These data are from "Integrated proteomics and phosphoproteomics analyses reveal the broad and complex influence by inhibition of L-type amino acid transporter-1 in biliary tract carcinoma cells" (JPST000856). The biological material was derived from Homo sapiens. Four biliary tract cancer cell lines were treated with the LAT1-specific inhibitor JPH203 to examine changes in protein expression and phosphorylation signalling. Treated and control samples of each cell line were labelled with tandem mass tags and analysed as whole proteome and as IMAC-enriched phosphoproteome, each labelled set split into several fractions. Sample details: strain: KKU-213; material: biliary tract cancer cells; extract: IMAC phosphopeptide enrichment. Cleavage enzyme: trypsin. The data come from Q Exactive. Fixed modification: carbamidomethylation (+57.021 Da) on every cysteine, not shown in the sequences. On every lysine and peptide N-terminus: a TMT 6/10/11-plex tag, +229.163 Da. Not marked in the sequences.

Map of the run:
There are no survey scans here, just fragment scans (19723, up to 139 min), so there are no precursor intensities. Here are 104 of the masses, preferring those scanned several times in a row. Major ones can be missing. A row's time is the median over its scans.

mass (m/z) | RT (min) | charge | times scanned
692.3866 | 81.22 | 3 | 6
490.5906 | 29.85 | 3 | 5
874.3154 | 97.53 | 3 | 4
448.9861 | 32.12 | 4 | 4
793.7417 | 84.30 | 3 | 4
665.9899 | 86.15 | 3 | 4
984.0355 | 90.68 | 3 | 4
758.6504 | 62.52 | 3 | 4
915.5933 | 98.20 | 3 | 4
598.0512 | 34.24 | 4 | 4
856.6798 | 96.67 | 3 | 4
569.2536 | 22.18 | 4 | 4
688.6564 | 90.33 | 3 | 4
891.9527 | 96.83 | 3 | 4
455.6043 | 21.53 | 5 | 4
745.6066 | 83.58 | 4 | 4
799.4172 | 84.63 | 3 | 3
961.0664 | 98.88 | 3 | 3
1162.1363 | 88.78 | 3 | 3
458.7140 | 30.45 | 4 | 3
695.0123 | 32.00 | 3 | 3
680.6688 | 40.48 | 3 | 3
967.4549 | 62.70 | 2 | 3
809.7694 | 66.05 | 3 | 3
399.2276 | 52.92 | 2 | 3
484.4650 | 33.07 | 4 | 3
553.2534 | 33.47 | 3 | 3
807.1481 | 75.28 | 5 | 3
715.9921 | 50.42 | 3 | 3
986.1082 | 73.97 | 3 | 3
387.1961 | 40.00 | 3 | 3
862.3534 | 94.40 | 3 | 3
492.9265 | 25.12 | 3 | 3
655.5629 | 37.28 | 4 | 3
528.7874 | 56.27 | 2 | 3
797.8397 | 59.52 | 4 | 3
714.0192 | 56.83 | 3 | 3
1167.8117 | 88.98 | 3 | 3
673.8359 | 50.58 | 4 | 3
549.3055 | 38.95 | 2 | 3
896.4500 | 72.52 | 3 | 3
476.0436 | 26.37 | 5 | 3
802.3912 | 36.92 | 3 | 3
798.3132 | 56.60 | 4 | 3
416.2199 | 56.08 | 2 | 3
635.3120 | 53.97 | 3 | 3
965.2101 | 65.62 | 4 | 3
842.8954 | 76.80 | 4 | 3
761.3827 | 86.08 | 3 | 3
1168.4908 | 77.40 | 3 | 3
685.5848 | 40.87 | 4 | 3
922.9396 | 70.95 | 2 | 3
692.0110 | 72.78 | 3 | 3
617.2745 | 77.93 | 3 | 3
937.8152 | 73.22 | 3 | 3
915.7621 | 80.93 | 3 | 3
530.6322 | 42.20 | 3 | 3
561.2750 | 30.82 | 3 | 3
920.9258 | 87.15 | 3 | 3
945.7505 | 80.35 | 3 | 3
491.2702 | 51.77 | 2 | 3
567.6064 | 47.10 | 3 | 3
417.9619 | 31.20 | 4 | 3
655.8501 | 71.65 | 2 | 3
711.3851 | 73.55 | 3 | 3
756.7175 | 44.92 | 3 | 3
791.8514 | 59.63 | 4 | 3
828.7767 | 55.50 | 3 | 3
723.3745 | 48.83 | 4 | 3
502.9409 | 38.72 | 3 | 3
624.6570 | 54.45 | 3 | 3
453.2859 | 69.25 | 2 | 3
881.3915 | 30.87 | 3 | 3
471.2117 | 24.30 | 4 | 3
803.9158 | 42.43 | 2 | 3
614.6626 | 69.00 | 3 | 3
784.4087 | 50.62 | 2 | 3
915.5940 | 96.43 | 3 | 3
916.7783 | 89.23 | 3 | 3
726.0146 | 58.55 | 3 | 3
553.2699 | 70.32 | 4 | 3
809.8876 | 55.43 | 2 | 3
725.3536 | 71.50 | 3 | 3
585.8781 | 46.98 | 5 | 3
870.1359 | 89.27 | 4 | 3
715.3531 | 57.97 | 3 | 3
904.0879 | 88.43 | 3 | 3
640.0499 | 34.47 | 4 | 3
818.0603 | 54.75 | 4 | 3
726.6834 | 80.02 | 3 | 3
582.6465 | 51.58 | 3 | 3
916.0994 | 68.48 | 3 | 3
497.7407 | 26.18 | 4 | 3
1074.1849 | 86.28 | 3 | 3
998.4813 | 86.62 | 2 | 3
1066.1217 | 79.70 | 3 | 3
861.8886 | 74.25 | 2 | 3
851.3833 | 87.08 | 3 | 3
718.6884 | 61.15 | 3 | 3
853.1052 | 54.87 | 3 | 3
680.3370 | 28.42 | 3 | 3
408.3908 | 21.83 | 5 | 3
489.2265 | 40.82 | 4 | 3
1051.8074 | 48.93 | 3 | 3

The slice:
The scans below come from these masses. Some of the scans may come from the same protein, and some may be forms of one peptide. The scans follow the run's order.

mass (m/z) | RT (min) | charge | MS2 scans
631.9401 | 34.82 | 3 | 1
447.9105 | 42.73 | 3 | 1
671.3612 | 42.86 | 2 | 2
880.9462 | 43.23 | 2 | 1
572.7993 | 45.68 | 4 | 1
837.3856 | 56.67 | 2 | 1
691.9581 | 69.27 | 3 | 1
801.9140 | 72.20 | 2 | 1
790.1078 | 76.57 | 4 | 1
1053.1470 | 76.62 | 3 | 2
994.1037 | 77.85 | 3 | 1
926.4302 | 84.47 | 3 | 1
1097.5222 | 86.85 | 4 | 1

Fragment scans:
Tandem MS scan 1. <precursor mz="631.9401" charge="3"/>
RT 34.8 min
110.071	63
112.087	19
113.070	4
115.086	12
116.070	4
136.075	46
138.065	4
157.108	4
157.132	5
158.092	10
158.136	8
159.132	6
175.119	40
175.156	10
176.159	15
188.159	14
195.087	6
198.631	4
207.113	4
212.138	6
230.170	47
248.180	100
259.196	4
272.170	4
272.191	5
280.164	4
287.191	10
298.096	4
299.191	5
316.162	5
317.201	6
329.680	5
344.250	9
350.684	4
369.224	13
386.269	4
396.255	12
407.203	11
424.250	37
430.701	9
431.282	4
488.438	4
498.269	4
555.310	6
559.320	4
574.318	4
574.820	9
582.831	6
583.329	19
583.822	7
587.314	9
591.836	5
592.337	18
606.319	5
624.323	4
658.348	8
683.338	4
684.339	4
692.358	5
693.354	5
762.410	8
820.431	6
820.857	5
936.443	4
Ions assigned: 110.071 is imm(H), 230.170 is tag ion, 136.075 is imm(Y), 175.119 is y(1), 424.250 is b(2), 112.087 is imm(R-NH3), 396.255 is a(2), 407.203 is y(3)-H3PO4, 158.092 is y(1)-NH3, 287.191 is b(1), 587.314 is b(3), 430.701 is y(6)-H3PO4²⁺, 658.348 is b(4), 329.680 is b(4)²⁺, 259.196 is a(1), 350.684 is y(5)-H3PO4²⁺, 559.320 is a(3), 157.108 is y(1)-H2O, 936.443 is b(6)
Peptide: GHYAYDCHRYS[+79.9663]R (very strong)
From: Serine/arginine-rich splicing factor 7 (SRSF7, Q16629)

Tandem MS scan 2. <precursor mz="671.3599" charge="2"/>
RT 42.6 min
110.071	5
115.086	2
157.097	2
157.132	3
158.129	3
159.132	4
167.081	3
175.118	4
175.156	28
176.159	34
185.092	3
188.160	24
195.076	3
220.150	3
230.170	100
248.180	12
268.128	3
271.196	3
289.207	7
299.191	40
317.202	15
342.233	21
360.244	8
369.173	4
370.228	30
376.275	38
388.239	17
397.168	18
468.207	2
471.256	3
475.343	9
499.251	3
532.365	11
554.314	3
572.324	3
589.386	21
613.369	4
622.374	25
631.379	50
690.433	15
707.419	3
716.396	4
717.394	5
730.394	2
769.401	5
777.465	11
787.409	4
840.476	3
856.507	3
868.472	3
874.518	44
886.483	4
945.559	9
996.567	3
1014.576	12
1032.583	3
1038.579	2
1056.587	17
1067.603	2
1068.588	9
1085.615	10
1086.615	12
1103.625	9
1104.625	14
Ions assigned: 230.170 is tag ion, 874.518 is y(7), 376.275 is y(1), 370.228 is b(2)-H3PO4, 622.374 is precursor-H3PO4²⁺, 589.386 is y(4), 397.168 is b(1), 690.433 is y(5), 777.465 is y(6), 532.365 is y(3), 475.343 is y(2), 945.559 is y(8), 769.401 is b(7)-H3PO4, 369.173 is a(1), 856.507 is y(7)-H2O, 868.472 is b(8)-H3PO4, 554.314 is b(4)-H3PO4, 499.251 is internal PSTGGV, 468.207 is b(2)
Peptide: S[+79.9663]APSTGGVK (very strong)
From: Histone H3.3 (H3-3A, P84243)

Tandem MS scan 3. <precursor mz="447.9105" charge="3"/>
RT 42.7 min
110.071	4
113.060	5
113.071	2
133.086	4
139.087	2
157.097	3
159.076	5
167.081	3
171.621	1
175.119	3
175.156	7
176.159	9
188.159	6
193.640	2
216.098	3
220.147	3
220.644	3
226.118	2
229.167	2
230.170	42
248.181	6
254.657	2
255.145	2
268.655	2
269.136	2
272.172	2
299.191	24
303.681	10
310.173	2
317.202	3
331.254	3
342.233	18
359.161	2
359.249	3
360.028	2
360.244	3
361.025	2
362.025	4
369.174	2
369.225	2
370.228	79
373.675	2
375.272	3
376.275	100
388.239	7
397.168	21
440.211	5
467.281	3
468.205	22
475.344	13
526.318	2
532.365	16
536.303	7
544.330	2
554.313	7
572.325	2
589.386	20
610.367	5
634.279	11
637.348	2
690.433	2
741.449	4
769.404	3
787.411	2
The same neutral mass as scan 2, at another charge and at about the same time. The peaks in common include scan 2's b(1), b(2), y(1), y(2), y(3), y(4) and y(5).
Ions assigned: 376.275 is y(1), 370.228 is b(2)-H3PO4, 230.170 is tag ion, 468.205 is b(2), 397.168 is b(1), 589.386 is y(4), 532.365 is y(3), 475.344 is y(2), 634.279 is b(4)-H2O, 554.313 is b(4)-H3PO4, 440.211 is a(2), 159.076 is internal TG, 769.404 is b(7)-H3PO4, 359.249 is y(1)-NH3, 216.098 is internal TGG, 157.097 is internal GV, 467.281 is b(3)-H3PO4, 690.433 is y(5), 369.174 is a(1)
Peptide: S[+79.9663]APSTGGVK (very strong)
From: Histone H3.3 (H3-3A, P84243)

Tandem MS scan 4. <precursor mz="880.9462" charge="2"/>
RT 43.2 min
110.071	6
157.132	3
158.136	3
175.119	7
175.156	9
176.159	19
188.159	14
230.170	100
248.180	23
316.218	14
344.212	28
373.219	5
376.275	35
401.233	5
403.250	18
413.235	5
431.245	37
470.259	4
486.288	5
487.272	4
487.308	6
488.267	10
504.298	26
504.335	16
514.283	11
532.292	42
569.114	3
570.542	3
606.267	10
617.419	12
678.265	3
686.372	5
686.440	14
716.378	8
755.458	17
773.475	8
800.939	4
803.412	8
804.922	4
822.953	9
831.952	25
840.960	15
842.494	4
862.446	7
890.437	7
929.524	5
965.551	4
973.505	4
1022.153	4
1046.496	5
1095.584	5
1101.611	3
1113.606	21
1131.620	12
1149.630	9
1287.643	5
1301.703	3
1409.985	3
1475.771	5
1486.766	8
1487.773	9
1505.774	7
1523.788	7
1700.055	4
Ions assigned: 230.170 is tag ion, 532.292 is b(3), 431.245 is b(2), 376.275 is y(1), 344.212 is b(1), 504.298 is a(3), 831.952 is precursor-H3PO4²⁺, 403.250 is a(2), 504.335 is y(2), 686.440 is y(4)-H3PO4, 316.218 is a(1), 1131.620 is y(9)-H3PO4, 617.419 is y(3), 514.283 is b(3)-H2O, 716.378 is b(5), 803.412 is b(6), 773.475 is y(5)-H3PO4, 890.437 is b(7), 862.446 is a(7), 487.308 is y(2)-NH3, 413.235 is b(2)-H2O, 1046.496 is b(9)-H3PO4, 1287.643 is b(11)-H3PO4
Peptide: NSTPSSSSS[+79.9663]LQK (strong); or NSTPSSSS[+79.9663]SLQK (very weak)
The peaks do not settle the modification site.
From: Sentrin-specific protease 1 (SENP1, Q9P0U3)

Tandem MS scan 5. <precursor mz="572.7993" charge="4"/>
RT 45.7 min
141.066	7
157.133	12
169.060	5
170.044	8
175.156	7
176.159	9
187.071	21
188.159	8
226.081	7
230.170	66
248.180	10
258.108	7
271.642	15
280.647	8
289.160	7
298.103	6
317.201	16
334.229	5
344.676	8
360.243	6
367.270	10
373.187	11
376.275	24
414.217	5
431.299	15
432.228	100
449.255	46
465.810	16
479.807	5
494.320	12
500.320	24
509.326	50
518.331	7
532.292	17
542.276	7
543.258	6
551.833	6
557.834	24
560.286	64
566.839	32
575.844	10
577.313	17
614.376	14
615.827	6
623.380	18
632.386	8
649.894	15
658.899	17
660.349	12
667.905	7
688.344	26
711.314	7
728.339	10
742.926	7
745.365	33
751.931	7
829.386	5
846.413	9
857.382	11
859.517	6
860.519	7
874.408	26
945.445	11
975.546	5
Ions assigned: 432.228 is b(2), 230.170 is tag ion, 560.286 is b(3), 509.326 is y(5)-H3PO4²⁺, 745.365 is b(5), 566.839 is y(6)-H3PO4²⁺, 874.408 is b(6), 688.344 is b(4), 376.275 is y(1), 187.071 is internal GE, 623.380 is y(7)-H3PO4²⁺, 532.292 is a(3), 658.899 is y(8)-H3PO4²⁺, 465.810 is y(4)-H3PO4²⁺, 317.201 is b(1), 431.299 is y(3)²⁺, 660.349 is a(4), 945.445 is b(7), 857.382 is b(6)-NH3, 367.270 is y(2)²⁺, 728.339 is b(5)-NH3, 846.413 is a(6), 751.931 is y(10)-H3PO4²⁺, 542.276 is b(3)-H2O, 258.108 is internal GEA, 543.258 is b(3)-NH3, 615.827 is y(6)²⁺, 414.217 is b(2)-H2O, 169.060 is internal GE-H2O
Peptide: SDQQGEALDSS[+79.9663]QKK (strong); or SDQQGEALDS[+79.9663]SQKK (very weak)
The peaks do not settle the modification site.
From: Leucine-rich repeat flightless-interacting protein 1 (LRRFIP1, Q32MZ4)

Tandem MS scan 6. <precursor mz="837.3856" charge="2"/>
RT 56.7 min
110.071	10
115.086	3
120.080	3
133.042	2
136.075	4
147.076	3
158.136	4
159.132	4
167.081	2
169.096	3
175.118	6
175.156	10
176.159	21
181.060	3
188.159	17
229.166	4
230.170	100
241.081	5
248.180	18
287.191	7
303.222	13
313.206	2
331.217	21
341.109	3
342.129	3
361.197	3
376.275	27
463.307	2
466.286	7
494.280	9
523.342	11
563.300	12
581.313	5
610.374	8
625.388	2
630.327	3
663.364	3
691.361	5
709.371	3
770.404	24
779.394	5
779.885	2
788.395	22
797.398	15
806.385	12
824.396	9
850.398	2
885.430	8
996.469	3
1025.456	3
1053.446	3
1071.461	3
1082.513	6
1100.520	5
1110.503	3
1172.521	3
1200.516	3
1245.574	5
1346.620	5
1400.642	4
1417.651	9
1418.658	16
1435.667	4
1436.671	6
Ions assigned: 230.170 is tag ion, 376.275 is y(1), 770.404 is y(4), 788.395 is precursor-H3PO4²⁺, 331.217 is b(1), 303.222 is a(1), 806.385 is b(5)-H3PO4, 563.300 is b(3)-H3PO4, 523.342 is y(2), 494.280 is b(2), 885.430 is y(5), 610.374 is y(3), 466.286 is a(2), 1082.513 is y(7)-H3PO4, 1245.574 is y(8)-H3PO4, 691.361 is b(4)-H3PO4, 136.075 is imm(Y), 1200.516 is b(8)-H3PO4, 1053.446 is b(7)-H3PO4, 996.469 is y(6)-NH3, 120.080 is imm(F), 133.042 is imm(C(cam))
Peptide: TYS[+79.9663]QDCSFK (very strong)
From: Protein polybromo-1 (PBRM1, Q86U86)

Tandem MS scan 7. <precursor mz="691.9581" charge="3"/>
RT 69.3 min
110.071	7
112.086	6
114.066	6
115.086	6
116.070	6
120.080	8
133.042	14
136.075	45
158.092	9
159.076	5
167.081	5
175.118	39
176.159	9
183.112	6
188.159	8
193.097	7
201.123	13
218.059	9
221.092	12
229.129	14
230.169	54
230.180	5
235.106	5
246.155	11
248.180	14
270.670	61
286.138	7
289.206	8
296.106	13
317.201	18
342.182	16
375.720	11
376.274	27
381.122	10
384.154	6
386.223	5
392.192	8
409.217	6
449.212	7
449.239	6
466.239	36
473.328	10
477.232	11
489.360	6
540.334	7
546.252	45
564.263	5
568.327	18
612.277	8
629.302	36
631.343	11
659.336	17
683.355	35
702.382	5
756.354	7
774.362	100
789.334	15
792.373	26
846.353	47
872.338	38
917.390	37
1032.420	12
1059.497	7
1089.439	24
Ions assigned: 774.362 is b(5)-H3PO4, 230.169 is tag ion, 846.353 is y(7), 136.075 is imm(Y), 546.252 is b(3)-H3PO4, 175.118 is y(1), 872.338 is b(5), 917.390 is y(8), 466.239 is y(4), 629.302 is y(5), 1089.439 is y(10), 317.201 is b(1), 659.336 is b(4)-H3PO4, 789.334 is y(6), 133.042 is imm(C(cam)), 229.129 is y(2)-NH3, 221.092 is internal YG, 1032.420 is y(9), 477.232 is b(2), 246.155 is y(2), 381.122 is internal GCY, 158.092 is y(1)-NH3, 218.059 is internal GC, 392.192 is y(3)-NH3, 289.206 is a(1), 612.277 is y(5)-NH3, 449.212 is y(4)-NH3, 1059.497 is b(8)-H3PO4, 193.097 is internal YG-CO, 286.138 is internal DLG, 449.239 is a(2), 409.217 is y(3), 112.086 is imm(R-NH3), 384.154 is internal YGY, 235.106 is internal YA
Peptide: SCS[+79.9663]LDLGDAGCYGYAR (very strong)
From: Leucine-rich repeat and fibronectin type-III domain-containing protein 4 (LRFN4, Q6PJG9)

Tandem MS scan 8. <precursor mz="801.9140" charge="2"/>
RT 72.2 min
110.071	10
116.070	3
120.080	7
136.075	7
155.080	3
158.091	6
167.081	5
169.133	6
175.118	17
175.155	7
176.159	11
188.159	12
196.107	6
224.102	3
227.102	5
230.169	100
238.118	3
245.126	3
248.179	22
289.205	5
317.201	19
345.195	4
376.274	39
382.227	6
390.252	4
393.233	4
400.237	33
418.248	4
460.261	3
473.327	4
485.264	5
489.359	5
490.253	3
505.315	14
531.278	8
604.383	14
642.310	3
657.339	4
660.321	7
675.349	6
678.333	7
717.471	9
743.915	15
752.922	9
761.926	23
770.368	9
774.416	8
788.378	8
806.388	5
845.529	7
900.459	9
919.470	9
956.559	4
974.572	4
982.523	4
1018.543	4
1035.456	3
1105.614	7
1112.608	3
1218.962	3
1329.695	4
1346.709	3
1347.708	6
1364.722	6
Ions assigned: 230.169 is tag ion, 376.274 is y(1), 400.237 is b(2)-H3PO4, 317.201 is b(1), 505.315 is y(2), 604.383 is y(3), 752.922 is precursor-H3PO4²⁺, 717.471 is y(4), 788.378 is b(5)-H3PO4, 531.278 is b(3)-H3PO4, 1105.614 is y(7), 660.321 is b(4)-H3PO4, 845.529 is y(5), 289.205 is a(1), 974.572 is y(6), 956.559 is y(6)-H2O
Peptide: ST[+79.9663]MEQLVEK (very strong)
From: Myotubularin-related protein 13 (SBF2, Q86WG5)

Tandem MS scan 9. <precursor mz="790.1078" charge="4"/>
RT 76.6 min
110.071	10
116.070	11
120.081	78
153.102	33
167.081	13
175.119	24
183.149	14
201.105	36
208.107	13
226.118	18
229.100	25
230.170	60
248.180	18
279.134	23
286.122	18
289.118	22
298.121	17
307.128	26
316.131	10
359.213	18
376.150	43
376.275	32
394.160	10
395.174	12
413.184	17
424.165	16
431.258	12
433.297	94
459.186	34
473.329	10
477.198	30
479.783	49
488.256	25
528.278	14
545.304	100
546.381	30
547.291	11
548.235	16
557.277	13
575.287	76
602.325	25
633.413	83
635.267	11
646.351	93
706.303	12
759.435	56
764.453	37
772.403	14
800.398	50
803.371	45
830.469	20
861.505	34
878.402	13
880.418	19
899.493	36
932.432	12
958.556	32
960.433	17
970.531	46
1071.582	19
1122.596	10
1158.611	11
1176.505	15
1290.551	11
Ions assigned: 433.297 is y(2), 633.413 is y(4), 575.287 is b(3), 230.170 is tag ion, 800.398 is b(5), 479.783 is y(7)²⁺, 764.453 is y(5), 861.505 is y(6), 459.186 is internal SENQ, 376.275 is y(1), 958.556 is y(7), 546.381 is y(3), 488.256 is b(2), 286.122 is internal PMG, 359.213 is b(1), 298.121 is internal PMS-H2O, 960.433 is b(6), 413.184 is internal PPMS, 1176.505 is b(8), 772.403 is a(5), 557.277 is b(3)-H2O, 431.258 is y(6)²⁺, 932.432 is a(6), 1290.551 is b(9), 547.291 is a(3), 316.131 is internal PMS
Peptide: EESPQCSENQSS[+79.9663]PMGLEPPMSLGK (moderate); or EESPQCSENQS[+79.9663]SPMGLEPPMSLGK (very weak)
The peaks do not settle the modification site.
From: Isoform 3 of Ligand-dependent corepressor (LCOR, Q96JN0-3)

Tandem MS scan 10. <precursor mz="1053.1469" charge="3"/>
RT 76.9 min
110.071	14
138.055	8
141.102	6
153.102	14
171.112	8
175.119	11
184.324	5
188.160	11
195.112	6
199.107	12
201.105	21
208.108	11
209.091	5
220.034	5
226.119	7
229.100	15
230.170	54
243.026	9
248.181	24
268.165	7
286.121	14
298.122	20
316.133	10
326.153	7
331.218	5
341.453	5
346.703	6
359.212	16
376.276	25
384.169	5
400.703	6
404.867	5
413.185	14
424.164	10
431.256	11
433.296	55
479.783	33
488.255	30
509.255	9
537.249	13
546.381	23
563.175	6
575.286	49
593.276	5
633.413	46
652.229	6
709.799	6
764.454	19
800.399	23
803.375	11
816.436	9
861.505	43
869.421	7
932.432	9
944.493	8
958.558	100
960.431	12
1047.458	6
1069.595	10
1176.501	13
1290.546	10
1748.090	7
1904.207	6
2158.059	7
Ions assigned: 958.558 is y(7), 433.296 is y(2), 230.170 is tag ion, 575.286 is b(3), 633.413 is y(4), 861.505 is y(6), 479.783 is y(7)²⁺, 488.255 is b(2), 376.276 is y(1), 546.381 is y(3), 800.399 is b(5), 201.105 is internal PM-CO, 298.122 is internal PMS-H2O, 764.454 is y(5), 359.212 is b(1), 229.100 is internal PM, 286.121 is internal PMG, 413.185 is internal PPMS, 1176.501 is b(8), 960.431 is b(6), 431.256 is y(6)²⁺, 1069.595 is y(8)-H2O, 316.133 is internal PMS, 1290.546 is b(9), 932.432 is a(6), 171.112 is internal GL, 226.119 is internal PQ, 326.153 is internal PPM, 1047.458 is b(7), 195.112 is internal PP, 331.218 is a(1)
Peptide: EESPQCSENQSS[+79.9663]PMGLEPPMSLGK (strong); or EESPQCSENQS[+79.9663]SPMGLEPPMSLGK (very weak)
The peaks do not settle the modification site.
From: Isoform 3 of Ligand-dependent corepressor (LCOR, Q96JN0-3)

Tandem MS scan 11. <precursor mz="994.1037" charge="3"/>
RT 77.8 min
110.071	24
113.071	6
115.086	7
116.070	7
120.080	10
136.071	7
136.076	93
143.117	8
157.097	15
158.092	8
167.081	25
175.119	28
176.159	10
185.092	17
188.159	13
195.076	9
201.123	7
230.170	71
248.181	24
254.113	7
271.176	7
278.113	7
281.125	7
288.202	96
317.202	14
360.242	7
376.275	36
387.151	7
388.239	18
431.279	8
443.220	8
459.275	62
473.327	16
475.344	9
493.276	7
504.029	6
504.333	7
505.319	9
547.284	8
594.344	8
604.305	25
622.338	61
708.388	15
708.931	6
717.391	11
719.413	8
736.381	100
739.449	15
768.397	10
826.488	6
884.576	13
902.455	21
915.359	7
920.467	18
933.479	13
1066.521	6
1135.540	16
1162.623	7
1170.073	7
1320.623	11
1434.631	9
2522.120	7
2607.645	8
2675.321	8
Ions assigned: 736.381 is b(5), 288.202 is y(2), 136.076 is imm(Y), 230.170 is tag ion, 459.275 is b(3), 622.338 is b(4), 175.119 is y(1), 604.305 is y(6), 167.081 is internal PS-H2O, 902.455 is b(7)-H2O, 920.467 is b(7), 388.239 is b(2), 185.092 is internal PS, 1135.540 is y(11)-H3PO4, 708.388 is a(5), 157.097 is internal PS-CO, 317.202 is b(1), 933.479 is y(9)-H3PO4, 717.391 is y(7), 120.080 is imm(F), 594.344 is a(4), 158.092 is y(1)-NH3, 431.279 is a(3), 443.220 is y(4)-NH3, 547.284 is y(5), 387.151 is internal PSSD, 278.113 is internal YN, 360.242 is a(2), 271.176 is y(2)-NH3
Peptide: SAAYNPSYYSDNPSSDS[+79.9663]FLGSGDLR as its M+1 isotope (weak); or SAAYNPSYYSDNPSS[+79.9663]DSFLGSGDLR as its M+1 isotope (very weak); or SAAYNPSYYS[+79.9663]DNPSSDSFLGSGDLR as its M+1 isotope (very weak); or SAAYNPSYY[+79.9663]SDNPSSDSFLGSGDLR as its M+1 isotope (very weak)
The peaks do not settle the modification site.
From: Sentrin-specific protease 1 (SENP1, Q9P0U3)

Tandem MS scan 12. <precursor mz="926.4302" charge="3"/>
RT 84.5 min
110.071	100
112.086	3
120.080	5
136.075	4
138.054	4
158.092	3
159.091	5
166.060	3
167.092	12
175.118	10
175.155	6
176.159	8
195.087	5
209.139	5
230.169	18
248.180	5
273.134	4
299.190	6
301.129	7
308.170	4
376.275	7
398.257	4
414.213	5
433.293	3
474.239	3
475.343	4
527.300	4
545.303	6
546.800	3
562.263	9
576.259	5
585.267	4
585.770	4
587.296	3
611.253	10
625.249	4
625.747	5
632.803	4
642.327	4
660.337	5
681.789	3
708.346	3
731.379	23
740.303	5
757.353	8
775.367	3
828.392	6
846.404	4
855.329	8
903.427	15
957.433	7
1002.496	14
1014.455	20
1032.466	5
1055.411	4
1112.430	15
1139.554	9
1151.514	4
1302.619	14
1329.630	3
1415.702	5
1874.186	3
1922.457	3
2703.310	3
Ions assigned: 110.071 is imm(H), 731.379 is y(5), 1014.455 is b(8)-H3PO4, 230.169 is tag ion, 903.427 is y(7), 1112.430 is b(8), 1002.496 is y(8), 1302.619 is y(10), 167.092 is internal GH-CO, 175.118 is y(1), 1139.554 is y(9), 757.353 is b(5)-H3PO4, 855.329 is b(5), 957.433 is b(7)-H3PO4, 301.129 is internal YH, 828.392 is b(6)-H3PO4, 545.303 is y(4), 195.087 is internal GH, 740.303 is b(4), 159.091 is imm(W), 1415.702 is y(11), 625.747 is b(9)²⁺ M+1, 576.259 is b(9)-H3PO4²⁺, 414.213 is internal IYH, 846.404 is y(6), 625.249 is b(9)²⁺, 273.134 is internal YH-CO, 632.803 is b(10)-H3PO4²⁺, 308.170 is internal GHL, 1151.514 is b(9)-H3PO4, 1055.411 is b(7), 398.257 is b(2)-H3PO4, 527.300 is b(3)-H3PO4, 642.327 is b(4)-H3PO4, 136.075 is imm(Y), 681.789 is b(10)²⁺, 112.086 is imm(R-NH3), 158.092 is y(1)-NH3
Peptide: S[+79.9663]VEDDAEGHLIYHVGDWLQER (very strong)
From: Dual specificity protein kinase CLK2 (CLK2, P49760)

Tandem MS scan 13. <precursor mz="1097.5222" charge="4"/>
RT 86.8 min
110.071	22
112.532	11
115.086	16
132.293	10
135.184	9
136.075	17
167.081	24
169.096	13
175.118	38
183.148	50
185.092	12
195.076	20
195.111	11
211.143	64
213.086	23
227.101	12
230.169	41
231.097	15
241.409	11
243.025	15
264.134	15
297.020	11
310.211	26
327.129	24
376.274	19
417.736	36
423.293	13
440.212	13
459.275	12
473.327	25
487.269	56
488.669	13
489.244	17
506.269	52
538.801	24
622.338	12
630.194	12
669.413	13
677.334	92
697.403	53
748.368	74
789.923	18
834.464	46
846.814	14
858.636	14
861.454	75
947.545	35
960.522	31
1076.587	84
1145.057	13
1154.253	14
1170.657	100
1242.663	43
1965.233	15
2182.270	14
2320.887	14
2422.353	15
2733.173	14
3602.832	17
Ions assigned: 1170.657 is y(11), 677.334 is y(6), 1076.587 is b(7), 861.454 is y(8), 748.368 is y(7), 211.143 is internal PL, 487.269 is b(2), 697.403 is b(4), 506.269 is y(4), 183.148 is internal PL-CO, 834.464 is b(5), 1242.663 is b(9)-H3PO4, 230.169 is tag ion, 175.118 is y(1), 417.736 is b(5)²⁺, 947.545 is b(6), 960.522 is y(9), 310.211 is internal PLV, 538.801 is b(7)²⁺, 167.081 is internal SP-H2O, 327.129 is internal PDN, 213.086 is internal PD, 110.071 is imm(H), 136.075 is imm(Y), 489.244 is y(4)-NH3, 231.097 is internal TE, 423.293 is internal PLVI, 1145.057 is y(21)²⁺, 169.096 is internal PA, 440.212 is internal PDNL, 669.413 is a(4), 185.092 is internal SP, 459.275 is a(2), 227.101 is internal EP, 195.111 is internal PP
Peptide: EQPLHLEPS[+79.9663]PPAS[+79.9663]PTQSPDNLTCTETPLVIAGNPAYR (weak); or EQPLHLEPS[+79.9663]PPASPTQS[+79.9663]PDNLTCTETPLVIAGNPAYR (very weak); or EQPLHLEPSPPAS[+79.9663]PTQS[+79.9663]PDNLTCTETPLVIAGNPAYR (very weak)
The peaks do not settle the modification site.
From: Interleukin-4 receptor subunit alpha (IL4R, P24394), if the peptide is right

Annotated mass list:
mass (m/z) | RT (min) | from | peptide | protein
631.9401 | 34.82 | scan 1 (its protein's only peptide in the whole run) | GHYAYDCHRYS[+79.9663]R | SRSF7 (rests on one peptide)
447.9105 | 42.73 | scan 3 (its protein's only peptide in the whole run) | S[+79.9663]APSTGGVK | H3-3A (rests on one peptide)
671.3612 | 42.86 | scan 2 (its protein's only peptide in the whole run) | S[+79.9663]APSTGGVK | H3-3A (rests on one peptide)
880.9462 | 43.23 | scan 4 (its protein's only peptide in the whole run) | NSTPSSSSS[+79.9663]LQK (site uncertain) | SENP1 (rests on one peptide)
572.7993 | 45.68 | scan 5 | SDQQGEALDSS[+79.9663]QKK (site uncertain) | LRRFIP1
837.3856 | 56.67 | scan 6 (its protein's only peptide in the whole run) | TYS[+79.9663]QDCSFK | PBRM1 (rests on one peptide)
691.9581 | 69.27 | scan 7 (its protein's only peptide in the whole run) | SCS[+79.9663]LDLGDAGCYGYAR | LRFN4 (rests on one peptide)
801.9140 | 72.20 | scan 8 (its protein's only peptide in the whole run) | ST[+79.9663]MEQLVEK | SBF2 (rests on one peptide)
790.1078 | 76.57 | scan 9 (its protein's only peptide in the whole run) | EESPQCSENQSS[+79.9663]PMGLEPPMSLGK (site uncertain) | LCOR (rests on one peptide)
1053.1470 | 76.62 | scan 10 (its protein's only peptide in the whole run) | EESPQCSENQSS[+79.9663]PMGLEPPMSLGK (site uncertain) | LCOR (rests on one peptide)
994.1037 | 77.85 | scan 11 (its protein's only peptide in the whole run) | SAAYNPSYYSDNPSSDS[+79.9663]FLGSGDLR as its M+1 isotope (site uncertain) | SENP1 (rests on one peptide)
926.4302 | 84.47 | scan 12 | S[+79.9663]VEDDAEGHLIYHVGDWLQER | CLK2
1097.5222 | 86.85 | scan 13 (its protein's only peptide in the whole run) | EQPLHLEPS[+79.9663]PPAS[+79.9663]PTQSPDNLTCTETPLVIAGNPAYR (only a guess) | IL4R, if the peptide is right (rests on one peptide)

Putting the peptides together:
- Scans 4 and 11: 2 peptides of Sentrin-specific protease 1 (SENP1, Q9P0U3). These scans cover residues 64-88 and 100-111 of its 644 residues.